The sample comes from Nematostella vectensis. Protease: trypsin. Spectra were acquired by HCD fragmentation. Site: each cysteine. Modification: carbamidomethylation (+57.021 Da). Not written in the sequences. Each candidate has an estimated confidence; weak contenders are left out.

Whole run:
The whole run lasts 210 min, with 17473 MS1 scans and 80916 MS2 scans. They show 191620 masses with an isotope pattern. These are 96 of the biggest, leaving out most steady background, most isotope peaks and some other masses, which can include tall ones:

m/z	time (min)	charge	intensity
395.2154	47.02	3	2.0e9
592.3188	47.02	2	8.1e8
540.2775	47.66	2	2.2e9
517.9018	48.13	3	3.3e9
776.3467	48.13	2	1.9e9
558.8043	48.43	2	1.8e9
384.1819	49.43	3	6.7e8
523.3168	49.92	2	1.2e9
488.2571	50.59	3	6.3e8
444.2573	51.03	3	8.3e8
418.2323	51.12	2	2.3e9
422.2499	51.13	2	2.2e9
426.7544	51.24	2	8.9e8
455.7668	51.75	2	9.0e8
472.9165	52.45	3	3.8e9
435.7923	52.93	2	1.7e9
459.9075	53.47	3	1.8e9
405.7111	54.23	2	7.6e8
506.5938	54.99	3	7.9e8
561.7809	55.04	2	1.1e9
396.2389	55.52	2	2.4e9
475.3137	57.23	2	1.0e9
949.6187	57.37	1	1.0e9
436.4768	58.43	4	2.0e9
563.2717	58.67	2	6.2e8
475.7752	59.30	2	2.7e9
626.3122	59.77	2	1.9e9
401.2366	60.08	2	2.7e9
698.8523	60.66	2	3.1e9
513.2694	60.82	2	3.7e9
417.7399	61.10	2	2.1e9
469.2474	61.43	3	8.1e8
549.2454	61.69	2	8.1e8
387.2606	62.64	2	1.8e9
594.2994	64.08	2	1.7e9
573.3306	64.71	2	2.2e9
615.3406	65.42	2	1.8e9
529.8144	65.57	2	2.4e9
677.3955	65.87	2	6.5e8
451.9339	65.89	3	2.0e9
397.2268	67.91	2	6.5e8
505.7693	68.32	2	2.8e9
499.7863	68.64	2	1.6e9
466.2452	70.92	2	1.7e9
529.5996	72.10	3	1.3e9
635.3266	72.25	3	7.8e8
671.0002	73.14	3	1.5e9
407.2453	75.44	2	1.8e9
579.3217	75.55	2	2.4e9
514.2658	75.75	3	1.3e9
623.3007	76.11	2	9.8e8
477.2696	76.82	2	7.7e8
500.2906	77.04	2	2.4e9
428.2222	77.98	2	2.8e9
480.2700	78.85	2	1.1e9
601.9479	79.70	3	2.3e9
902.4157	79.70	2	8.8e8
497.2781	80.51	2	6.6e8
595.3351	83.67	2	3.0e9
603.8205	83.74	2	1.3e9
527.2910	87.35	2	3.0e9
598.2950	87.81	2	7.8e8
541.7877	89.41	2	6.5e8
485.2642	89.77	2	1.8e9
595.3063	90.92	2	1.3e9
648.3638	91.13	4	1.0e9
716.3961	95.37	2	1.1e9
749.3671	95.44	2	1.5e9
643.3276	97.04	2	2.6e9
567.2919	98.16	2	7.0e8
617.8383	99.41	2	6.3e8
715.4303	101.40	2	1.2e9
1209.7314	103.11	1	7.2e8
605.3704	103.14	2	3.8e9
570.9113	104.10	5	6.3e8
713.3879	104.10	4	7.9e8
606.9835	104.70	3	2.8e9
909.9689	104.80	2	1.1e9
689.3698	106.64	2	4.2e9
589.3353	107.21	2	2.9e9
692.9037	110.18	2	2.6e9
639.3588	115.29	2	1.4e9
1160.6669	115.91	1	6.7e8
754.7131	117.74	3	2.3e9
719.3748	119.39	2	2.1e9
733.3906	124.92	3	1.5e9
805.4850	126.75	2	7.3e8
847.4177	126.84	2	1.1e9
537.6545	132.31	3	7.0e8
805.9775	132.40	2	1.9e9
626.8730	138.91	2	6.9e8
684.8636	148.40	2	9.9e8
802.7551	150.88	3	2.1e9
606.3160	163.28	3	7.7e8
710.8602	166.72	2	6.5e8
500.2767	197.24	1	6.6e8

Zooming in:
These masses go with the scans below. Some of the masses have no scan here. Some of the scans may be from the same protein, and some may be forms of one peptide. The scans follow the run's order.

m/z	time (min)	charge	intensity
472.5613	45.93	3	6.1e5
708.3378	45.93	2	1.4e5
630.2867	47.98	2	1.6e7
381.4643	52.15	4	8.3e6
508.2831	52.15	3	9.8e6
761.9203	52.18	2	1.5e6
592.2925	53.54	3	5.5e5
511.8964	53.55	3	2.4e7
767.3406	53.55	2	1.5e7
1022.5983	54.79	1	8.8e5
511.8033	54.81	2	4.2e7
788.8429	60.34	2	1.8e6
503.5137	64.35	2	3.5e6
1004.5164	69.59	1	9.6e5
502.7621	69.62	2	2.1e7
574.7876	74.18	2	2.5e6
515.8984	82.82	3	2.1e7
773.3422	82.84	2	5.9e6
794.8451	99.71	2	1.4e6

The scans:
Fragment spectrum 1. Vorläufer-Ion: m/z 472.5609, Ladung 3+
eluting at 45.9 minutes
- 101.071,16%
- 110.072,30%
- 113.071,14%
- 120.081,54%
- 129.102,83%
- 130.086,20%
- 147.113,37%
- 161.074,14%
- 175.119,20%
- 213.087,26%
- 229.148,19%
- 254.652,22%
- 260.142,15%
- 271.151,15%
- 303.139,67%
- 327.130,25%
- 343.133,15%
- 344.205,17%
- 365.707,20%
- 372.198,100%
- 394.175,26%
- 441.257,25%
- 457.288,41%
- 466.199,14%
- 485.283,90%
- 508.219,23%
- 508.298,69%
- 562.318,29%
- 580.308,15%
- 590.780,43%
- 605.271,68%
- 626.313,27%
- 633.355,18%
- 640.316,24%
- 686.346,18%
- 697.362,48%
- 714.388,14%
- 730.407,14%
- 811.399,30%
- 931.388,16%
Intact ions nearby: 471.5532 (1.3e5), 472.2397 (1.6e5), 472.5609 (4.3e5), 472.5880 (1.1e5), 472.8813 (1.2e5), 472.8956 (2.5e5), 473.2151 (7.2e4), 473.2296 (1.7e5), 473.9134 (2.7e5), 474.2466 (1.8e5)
Possible sequences:
1. RNTIPDNPNSCK (0.99)
Source protein: Protein DD3-3 (NEMVEDRAFT_v1g100529, A7S197)
Interpreted peaks:
* 147.113 = y1
* 394.175 = y3
* 508.219 = y4
* 605.271 = y5
* 303.139 = y5++
* 931.388 = y8
* 466.199 = y8++
* 271.151 = b2
* 372.198 = b3
* 485.283 = b4
* 697.362 = b6
* 811.399 = b7
* 129.102 = y1-H2O
* 130.086 = y1-NH3
* 344.205 = a3
* 457.288 = a4
* 213.087 = int PD
* 327.130 = int PDN

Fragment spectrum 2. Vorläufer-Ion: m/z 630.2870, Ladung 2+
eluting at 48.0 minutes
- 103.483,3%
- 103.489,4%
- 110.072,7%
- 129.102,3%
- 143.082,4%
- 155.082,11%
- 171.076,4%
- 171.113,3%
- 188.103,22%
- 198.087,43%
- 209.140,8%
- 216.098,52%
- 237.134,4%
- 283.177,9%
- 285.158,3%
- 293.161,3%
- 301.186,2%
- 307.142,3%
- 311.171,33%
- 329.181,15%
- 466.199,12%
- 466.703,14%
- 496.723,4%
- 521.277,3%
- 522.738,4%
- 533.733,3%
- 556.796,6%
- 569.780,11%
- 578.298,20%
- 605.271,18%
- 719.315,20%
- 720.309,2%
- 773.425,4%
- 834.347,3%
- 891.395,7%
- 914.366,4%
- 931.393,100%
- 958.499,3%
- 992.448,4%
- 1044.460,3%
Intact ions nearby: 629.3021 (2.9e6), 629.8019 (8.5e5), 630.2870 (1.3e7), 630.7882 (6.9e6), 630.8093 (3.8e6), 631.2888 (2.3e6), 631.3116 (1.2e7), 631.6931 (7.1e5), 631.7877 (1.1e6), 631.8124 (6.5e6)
Relative to scan 1, this peptide measures about 156.10 Da lighter. The peaks in common include that scan's y5, y8 and y8++. Shifted by that mass: that scan's b3 to 216.098 (b2 here), b4 to 329.181 (b3 here).
Possible sequences:
1. NTIPDNPNSCK (0.99)
Source protein: Protein DD3-3 (NEMVEDRAFT_v1g100529, A7S197)
Interpreted peaks:
* 307.142 = y2
* 605.271 = y5
* 719.315 = y6
* 834.347 = y7
* 931.393 = y8
* 466.199 = y8++
* 1044.460 = y9
* 522.738 = y9++
* 216.098 = b2
* 329.181 = b3
* 129.102 = y1-H2O
* 914.366 = y8-NH3
* 198.087 = b2-H2O
* 311.171 = b3-H2O
* 188.103 = a2
* 301.186 = a3

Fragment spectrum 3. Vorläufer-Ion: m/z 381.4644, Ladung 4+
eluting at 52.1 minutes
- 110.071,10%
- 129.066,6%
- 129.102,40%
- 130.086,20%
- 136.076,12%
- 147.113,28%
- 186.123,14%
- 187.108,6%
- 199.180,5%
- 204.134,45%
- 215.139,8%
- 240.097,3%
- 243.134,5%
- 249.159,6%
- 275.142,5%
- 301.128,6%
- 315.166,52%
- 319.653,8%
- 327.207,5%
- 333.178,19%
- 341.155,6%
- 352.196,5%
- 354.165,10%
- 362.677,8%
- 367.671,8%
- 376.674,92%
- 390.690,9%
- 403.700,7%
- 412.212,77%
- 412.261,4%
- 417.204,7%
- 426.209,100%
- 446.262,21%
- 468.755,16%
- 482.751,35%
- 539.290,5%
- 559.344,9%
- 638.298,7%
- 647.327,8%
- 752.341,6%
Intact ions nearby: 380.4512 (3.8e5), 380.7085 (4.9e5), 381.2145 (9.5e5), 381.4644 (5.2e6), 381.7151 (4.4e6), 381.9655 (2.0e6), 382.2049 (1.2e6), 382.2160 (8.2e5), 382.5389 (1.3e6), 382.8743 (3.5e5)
Possible sequences:
1. AGTDRHNVLLLEGK (0.99)
Source protein: Protein DD3-3 (NEMVEDRAFT_v1g100529, A7S197)
Interpreted peaks:
* 147.113 = y1
* 204.134 = y2
* 333.178 = y3
* 446.262 = y4
* 559.344 = y5
* 129.066 = b2
* 638.298 = b6
* 319.653 = b6++
* 752.341 = b7
* 376.674 = b7++
* 426.209 = b8++
* 482.751 = b9++
* 539.290 = b10++
* 129.102 = y1-H2O
* 130.086 = y1-NH3
* 186.123 = y2-H2O
* 187.108 = y2-NH3
* 315.166 = y3-H2O
* 367.671 = b7-H2O++
* 417.204 = b8-H2O++
* 215.139 = int LE-CO
* 243.134 = int LE
* 110.071 = H immonium

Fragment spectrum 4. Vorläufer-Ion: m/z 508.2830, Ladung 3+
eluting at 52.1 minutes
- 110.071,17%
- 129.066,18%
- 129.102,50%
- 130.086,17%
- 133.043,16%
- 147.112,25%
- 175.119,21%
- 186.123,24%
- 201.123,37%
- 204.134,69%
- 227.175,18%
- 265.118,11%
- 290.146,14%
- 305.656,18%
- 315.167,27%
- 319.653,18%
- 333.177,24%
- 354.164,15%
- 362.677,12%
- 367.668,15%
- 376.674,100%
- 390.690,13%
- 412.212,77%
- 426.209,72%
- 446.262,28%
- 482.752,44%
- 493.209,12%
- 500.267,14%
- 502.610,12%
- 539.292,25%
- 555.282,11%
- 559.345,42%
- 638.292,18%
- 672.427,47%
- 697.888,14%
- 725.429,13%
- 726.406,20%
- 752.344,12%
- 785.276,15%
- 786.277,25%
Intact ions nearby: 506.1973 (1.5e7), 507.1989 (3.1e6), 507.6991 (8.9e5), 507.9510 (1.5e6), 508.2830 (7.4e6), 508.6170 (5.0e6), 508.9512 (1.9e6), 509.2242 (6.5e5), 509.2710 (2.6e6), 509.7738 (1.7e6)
Same neutral mass as scan 3, at another charge and at about the same time. Recurring here: scan 3's b8++, b9++, b10++, y1, y2, y3, y4 and y5.
Possible sequences:
1. AGTDRHNVLLLEGK (0.99)
Source protein: Protein DD3-3 (NEMVEDRAFT_v1g100529, A7S197)
Interpreted peaks:
* 147.112 = y1
* 204.134 = y2
* 333.177 = y3
* 446.262 = y4
* 559.345 = y5
* 672.427 = y6
* 697.888 = y12++
* 726.406 = y13++
* 129.066 = b2
* 638.292 = b6
* 319.653 = b6++
* 752.344 = b7
* 376.674 = b7++
* 426.209 = b8++
* 482.752 = b9++
* 539.292 = b10++
* 129.102 = y1-H2O
* 130.086 = y1-NH3
* 186.123 = y2-H2O
* 315.167 = y3-H2O
* 367.668 = b7-H2O++
* 502.610 = p-NH3+++
* 227.175 = int LL
* 110.071 = H immonium

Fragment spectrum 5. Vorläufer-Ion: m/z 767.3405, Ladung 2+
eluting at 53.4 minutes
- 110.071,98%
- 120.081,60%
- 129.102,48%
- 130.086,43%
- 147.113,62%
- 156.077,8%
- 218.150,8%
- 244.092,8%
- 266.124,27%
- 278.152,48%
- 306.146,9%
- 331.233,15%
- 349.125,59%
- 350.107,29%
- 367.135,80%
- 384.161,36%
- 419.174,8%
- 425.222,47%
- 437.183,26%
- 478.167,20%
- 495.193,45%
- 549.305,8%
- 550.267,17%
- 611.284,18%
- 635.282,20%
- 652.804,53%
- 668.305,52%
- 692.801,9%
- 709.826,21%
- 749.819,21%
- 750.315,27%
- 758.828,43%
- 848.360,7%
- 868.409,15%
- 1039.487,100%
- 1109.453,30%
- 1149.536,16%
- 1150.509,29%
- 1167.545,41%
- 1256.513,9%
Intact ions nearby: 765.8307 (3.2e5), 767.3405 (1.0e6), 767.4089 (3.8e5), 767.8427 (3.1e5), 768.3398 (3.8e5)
Possible sequences:
1. DNHQGNTVGGEFMK (0.99)
Source protein: Protein DD3-3 (NEMVEDRAFT_v1g100529, A7S197)
Interpreted peaks:
* 147.113 = y1
* 278.152 = y2
* 425.222 = y3
* 611.284 = y5
* 668.305 = y6
* 868.409 = y8
* 1039.487 = y10
* 1167.545 = y11
* 652.804 = y12++
* 709.826 = y13++
* 367.135 = b3
* 495.193 = b4
* 384.161 = b7++
* 1109.453 = b11
* 1256.513 = b12
* 129.102 = y1-H2O
* 130.086 = y1-NH3
* 1149.536 = y11-H2O
* 1150.509 = y11-NH3
* 349.125 = b3-H2O
* 350.107 = b3-NH3
* 478.167 = b4-NH3
* 848.360 = b8-H2O
* 758.828 = p-NH3++
* 244.092 = int GGE
* 266.124 = int HQ
* 110.071 = H immonium
* 120.081 = F immonium

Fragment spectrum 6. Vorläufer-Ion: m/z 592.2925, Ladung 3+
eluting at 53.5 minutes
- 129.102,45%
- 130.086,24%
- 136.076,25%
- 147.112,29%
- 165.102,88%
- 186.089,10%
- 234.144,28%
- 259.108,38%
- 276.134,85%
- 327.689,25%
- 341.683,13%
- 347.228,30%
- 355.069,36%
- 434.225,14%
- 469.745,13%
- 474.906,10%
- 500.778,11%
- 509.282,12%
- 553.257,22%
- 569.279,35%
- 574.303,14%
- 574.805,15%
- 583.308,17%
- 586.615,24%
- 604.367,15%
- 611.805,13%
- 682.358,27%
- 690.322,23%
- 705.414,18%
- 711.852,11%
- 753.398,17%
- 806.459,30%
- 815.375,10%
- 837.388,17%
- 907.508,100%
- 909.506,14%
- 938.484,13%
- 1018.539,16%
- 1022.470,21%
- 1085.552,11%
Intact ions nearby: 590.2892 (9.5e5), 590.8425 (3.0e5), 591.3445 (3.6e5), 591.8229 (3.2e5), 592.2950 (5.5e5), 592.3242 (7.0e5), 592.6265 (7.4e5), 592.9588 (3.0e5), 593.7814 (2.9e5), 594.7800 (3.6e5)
Possible sequences:
1. NSRPNIANAFHYQDK (0.99)
Source protein: Protein DD3-3 (NEMVEDRAFT_v1g100529, A7S197)
Interpreted peaks:
* 147.112 = y1
* 553.257 = y4
* 690.322 = y5
* 837.388 = y6
* 1022.470 = y8
* 569.279 = b5
* 682.358 = b6
* 341.683 = b6++
* 753.398 = b7
* 434.225 = b8++
* 938.484 = b9
* 469.745 = b9++
* 1085.552 = b10
* 611.805 = b11++
* 129.102 = y1-H2O
* 130.086 = y1-NH3
* 276.134 = b5-H2O++
* 586.615 = p-NH3+++
* 186.089 = int AN
* 136.076 = Y immonium

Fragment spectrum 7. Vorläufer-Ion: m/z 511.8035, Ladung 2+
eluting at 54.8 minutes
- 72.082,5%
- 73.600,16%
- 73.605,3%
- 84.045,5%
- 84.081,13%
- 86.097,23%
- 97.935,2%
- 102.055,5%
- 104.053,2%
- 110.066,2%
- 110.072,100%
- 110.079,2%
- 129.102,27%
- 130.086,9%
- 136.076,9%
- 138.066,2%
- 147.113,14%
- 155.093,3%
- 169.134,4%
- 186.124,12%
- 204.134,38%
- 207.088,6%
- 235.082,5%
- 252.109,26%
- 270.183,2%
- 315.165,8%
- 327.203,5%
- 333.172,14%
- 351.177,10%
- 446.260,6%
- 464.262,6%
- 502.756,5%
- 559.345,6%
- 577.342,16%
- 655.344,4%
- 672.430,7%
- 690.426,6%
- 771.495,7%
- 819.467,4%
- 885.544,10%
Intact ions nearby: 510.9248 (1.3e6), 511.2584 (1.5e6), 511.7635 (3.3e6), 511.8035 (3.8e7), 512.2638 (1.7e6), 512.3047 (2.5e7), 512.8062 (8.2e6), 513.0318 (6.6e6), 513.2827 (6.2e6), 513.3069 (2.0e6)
Against scan 4, the neutral mass is about 500.23 Da lighter. The peaks in common include scan 4's y1, y2, y3, y4, y5 and y6. Shifted by that mass: scan 4's b7 to 252.109 (b2 here).
Possible sequences:
1. HNVLLLEGK (0.99)
Source protein: Protein DD3-3 (NEMVEDRAFT_v1g100529, A7S197)
Interpreted peaks:
* 147.113 = y1
* 204.134 = y2
* 333.172 = y3
* 446.260 = y4
* 559.345 = y5
* 672.430 = y6
* 771.495 = y7
* 885.544 = y8
* 252.109 = b2
* 351.177 = b3
* 464.262 = b4
* 577.342 = b5
* 690.426 = b6
* 819.467 = b7
* 129.102 = y1-H2O
* 130.086 = y1-NH3
* 186.124 = y2-H2O
* 315.165 = y3-H2O
* 235.082 = b2-NH3
* 327.203 = int NVL
* 72.082 = V immonium
* 84.045 = E-H2O immonium
* 84.081 = K-NH3 immonium
* 86.097 = L/I immonium
* 102.055 = E immonium
* 110.072 = H immonium

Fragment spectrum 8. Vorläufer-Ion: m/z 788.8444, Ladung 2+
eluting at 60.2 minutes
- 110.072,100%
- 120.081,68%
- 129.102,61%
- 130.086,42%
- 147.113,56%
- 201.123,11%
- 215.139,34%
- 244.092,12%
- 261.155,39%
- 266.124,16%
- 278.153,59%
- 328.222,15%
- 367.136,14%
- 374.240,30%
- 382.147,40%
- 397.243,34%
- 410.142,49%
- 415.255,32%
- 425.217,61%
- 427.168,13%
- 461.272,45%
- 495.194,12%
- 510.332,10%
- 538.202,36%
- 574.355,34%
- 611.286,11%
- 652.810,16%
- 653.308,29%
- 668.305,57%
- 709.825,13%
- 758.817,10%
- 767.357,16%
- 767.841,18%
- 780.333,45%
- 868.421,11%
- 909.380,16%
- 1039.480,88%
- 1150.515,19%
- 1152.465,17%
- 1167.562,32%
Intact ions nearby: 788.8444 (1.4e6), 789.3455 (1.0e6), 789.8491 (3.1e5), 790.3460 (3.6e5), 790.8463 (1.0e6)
Compared with scan 5, this peptide measures about 43.01 Da heavier. Recurring here: scan 5's y3, y5, y6, y8, y10, y11, y12++ and y13++. Shifted by that mass: scan 5's b3 to 410.142, b4 to 538.202, b11 to 1152.465.
Possible sequences:
1. (+43.01)-DNHQGNTVGGEFMK (0.90)
Source protein: Protein DD3-3 (NEMVEDRAFT_v1g100529, A7S197)
Interpreted peaks:
* 147.113 = y1
* 278.153 = y2
* 425.217 = y3
* 611.286 = y5
* 668.305 = y6
* 868.421 = y8
* 1039.480 = y10
* 1167.562 = y11
* 652.810 = y12++
* 709.825 = y13++
* 410.142 = b3
* 538.202 = b4
* 909.380 = b8
* 1152.465 = b11
* 129.102 = y1-H2O
* 130.086 = y1-NH3
* 1150.515 = y11-NH3
* 382.147 = a3
* 780.333 = p-NH3++
* 201.123 = int TV
* 244.092 = int GGE
* 266.124 = int HQ
* 110.072 = H immonium
* 120.081 = F immonium

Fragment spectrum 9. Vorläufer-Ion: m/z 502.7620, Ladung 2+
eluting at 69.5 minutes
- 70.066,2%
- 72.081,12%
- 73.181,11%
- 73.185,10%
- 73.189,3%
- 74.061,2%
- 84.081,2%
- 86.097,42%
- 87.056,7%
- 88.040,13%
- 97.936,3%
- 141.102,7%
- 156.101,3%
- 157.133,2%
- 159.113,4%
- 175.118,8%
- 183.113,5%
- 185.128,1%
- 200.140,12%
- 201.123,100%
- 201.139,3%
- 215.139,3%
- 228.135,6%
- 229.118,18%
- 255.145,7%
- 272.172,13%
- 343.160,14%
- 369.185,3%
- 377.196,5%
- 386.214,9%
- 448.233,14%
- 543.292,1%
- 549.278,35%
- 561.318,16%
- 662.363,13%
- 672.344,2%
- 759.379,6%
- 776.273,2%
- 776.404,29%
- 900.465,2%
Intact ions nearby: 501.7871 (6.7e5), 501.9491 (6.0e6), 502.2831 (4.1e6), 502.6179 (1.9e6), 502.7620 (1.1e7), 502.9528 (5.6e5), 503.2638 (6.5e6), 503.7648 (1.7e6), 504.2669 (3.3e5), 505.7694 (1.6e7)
Possible sequences:
1. DINLYNPR (0.99)
Source protein: Protein DD3-3 (NEMVEDRAFT_v1g100529, A7S197)
Interpreted peaks:
* 175.118 = y1
* 272.172 = y2
* 386.214 = y3
* 549.278 = y4
* 662.363 = y5
* 776.404 = y6
* 229.118 = b2
* 343.160 = b3
* 255.145 = y2-NH3
* 369.185 = y3-NH3
* 759.379 = y6-NH3
* 88.040 = a1
* 201.123 = a2
* 200.140 = int IN-CO
* 228.135 = int IN
* 70.066 = P immonium
* 86.097 = L/I immonium
* 87.056 = N immonium

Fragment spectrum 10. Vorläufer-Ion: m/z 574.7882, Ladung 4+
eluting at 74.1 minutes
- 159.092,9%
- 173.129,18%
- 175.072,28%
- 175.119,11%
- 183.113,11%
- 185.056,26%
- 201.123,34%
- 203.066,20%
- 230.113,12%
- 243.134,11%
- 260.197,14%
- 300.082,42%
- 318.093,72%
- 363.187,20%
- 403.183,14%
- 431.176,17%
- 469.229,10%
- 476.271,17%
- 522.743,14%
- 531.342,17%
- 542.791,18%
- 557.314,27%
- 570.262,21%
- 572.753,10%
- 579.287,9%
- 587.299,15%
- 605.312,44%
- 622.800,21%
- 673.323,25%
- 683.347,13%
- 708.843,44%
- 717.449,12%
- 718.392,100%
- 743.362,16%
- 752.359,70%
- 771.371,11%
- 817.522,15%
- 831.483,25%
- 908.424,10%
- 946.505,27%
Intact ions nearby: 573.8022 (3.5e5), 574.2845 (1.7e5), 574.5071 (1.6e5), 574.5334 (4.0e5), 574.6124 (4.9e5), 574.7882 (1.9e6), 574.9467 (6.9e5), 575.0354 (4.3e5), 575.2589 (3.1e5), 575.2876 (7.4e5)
Possible sequences:
1. N(+0.98)SRPNIANAFHYQDKYDLK isolated at M+1 (0.20)
2. NSRPN(+0.98)IANAFHYQDKYDLK isolated at M+1 (0.10)
3. another sequence or form (0.70)
Source protein: Protein DD3-3 (NEMVEDRAFT_v1g100529, A7S197), if the peptide is right
Interpreted peaks (top candidate):
* 260.197 = y2
* 771.371 = y12++
* 203.066 = b2
* 570.262 = b5
* 683.347 = b6
* 185.056 = b2-H2O
* 175.072 = a2

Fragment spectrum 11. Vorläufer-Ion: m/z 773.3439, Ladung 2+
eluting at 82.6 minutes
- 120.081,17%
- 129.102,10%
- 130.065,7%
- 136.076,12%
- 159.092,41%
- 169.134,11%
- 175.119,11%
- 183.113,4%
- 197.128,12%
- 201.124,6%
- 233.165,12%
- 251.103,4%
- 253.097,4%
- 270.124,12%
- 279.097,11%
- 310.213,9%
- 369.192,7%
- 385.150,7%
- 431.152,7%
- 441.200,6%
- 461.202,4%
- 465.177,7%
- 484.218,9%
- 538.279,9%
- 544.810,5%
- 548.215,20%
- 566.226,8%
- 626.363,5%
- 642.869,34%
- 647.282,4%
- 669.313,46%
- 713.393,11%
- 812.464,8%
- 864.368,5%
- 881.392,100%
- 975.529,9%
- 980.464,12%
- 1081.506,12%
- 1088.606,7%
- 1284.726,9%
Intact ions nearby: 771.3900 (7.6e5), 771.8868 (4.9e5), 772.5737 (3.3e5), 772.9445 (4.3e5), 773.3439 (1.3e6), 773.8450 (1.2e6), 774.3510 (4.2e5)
Possible sequences:
1. YDWTVPDMPHER (0.99)
Source protein: Protein DD3-3 (NEMVEDRAFT_v1g100529, A7S197)
Interpreted peaks:
* 175.119 = y1
* 538.279 = y4
* 669.313 = y5
* 881.392 = y7
* 441.200 = y7++
* 980.464 = y8
* 1081.506 = y9
* 279.097 = b2
* 465.177 = b3
* 566.226 = b4
* 864.368 = y7-NH3
* 548.215 = b4-H2O
* 647.282 = b5-H2O
* 251.103 = a2
* 169.134 = int VP-CO
* 183.113 = int TV-H2O
* 197.128 = int VP
* 201.124 = int TV
* 136.076 = Y immonium
* 159.092 = W immonium
Probably co-isolated: FIPVLYVSPKPER (2+), giving y5 626.363, y6 713.393, y7 812.464, y8 975.529, y9 1088.606, y11 1284.726

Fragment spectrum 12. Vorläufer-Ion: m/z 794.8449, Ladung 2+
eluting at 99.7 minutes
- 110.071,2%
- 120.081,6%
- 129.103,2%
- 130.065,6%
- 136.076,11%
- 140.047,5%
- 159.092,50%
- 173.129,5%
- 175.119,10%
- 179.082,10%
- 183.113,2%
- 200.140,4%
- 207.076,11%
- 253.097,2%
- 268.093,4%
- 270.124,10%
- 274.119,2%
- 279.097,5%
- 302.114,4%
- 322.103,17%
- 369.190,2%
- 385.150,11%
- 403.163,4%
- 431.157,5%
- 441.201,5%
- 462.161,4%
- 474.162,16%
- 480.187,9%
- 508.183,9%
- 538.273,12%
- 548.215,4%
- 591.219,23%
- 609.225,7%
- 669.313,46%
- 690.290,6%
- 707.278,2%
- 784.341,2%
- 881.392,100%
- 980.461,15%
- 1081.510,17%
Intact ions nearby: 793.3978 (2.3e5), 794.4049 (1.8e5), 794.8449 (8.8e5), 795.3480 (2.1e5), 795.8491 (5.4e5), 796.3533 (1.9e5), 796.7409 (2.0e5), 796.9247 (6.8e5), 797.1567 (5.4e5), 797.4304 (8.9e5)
Relative to scan 11, this peptide measures about 43.00 Da heavier. Recurring here: scan 11's y1, y4, y5, y7, y7++, y8 and y9. Moved by the same mass: scan 11's b2 to 322.103, b3 to 508.183, b4 to 609.225.
Possible sequences:
1. (+43.01)-YDWTVPDMPHER (0.90)
Source protein: Protein DD3-3 (NEMVEDRAFT_v1g100529, A7S197)
Interpreted peaks:
* 175.119 = y1
* 538.273 = y4
* 669.313 = y5
* 784.341 = y6
* 881.392 = y7
* 441.201 = y7++
* 980.461 = y8
* 1081.510 = y9
* 207.076 = b1
* 322.103 = b2
* 508.183 = b3
* 609.225 = b4
* 591.219 = b4-H2O
* 690.290 = b5-H2O
* 179.082 = a1
* 480.187 = a3
* 274.119 = int DW-CO
* 302.114 = int DW
* 385.150 = int DWT-H2O
* 403.163 = int DWT
* 707.278 = int PDMPHE
* 110.071 = H immonium
* 136.076 = Y immonium
* 159.092 = W immonium

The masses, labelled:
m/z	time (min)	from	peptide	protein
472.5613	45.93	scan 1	RNTIPDNPNSCK	Protein DD3-3 (A7S197)
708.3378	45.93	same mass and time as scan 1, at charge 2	RNTIPDNPNSCK	Protein DD3-3 (A7S197)
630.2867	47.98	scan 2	NTIPDNPNSCK	Protein DD3-3 (A7S197)
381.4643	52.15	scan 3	AGTDRHNVLLLEGK	Protein DD3-3 (A7S197)
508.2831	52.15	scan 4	AGTDRHNVLLLEGK	Protein DD3-3 (A7S197)
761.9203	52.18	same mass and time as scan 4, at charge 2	AGTDRHNVLLLEGK	Protein DD3-3 (A7S197)
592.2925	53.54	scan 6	NSRPNIANAFHYQDK	Protein DD3-3 (A7S197)
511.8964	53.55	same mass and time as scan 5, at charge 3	DNHQGNTVGGEFMK	Protein DD3-3 (A7S197)
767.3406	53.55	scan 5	DNHQGNTVGGEFMK	Protein DD3-3 (A7S197)
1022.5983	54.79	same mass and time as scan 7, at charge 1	HNVLLLEGK	Protein DD3-3 (A7S197)
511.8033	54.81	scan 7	HNVLLLEGK	Protein DD3-3 (A7S197)
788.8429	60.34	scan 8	(+43.01)-DNHQGNTVGGEFMK	Protein DD3-3 (A7S197)
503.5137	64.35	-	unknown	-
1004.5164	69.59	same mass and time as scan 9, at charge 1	DINLYNPR	Protein DD3-3 (A7S197)
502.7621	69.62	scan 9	DINLYNPR	Protein DD3-3 (A7S197)
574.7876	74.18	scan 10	N(+0.98)SRPNIANAFHYQDKYDLK isolated at M+1 (only a guess)	Protein DD3-3 (A7S197), if the peptide is right
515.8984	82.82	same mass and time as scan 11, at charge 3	YDWTVPDMPHER	Protein DD3-3 (A7S197)
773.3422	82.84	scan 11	YDWTVPDMPHER	Protein DD3-3 (A7S197)
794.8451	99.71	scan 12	(+43.01)-YDWTVPDMPHER	Protein DD3-3 (A7S197)

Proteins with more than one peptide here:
- Scans 1, 2, 3, 4, 5, 6, 7, 8, 9, 11 and 12: 8 peptides of Protein DD3-3 (NEMVEDRAFT_v1g100529, A7S197). These scans cover residues 17-24, 99-110, 266-291, 317-331 and 445-458 of its 555 residues. Scan 10 may belong here too.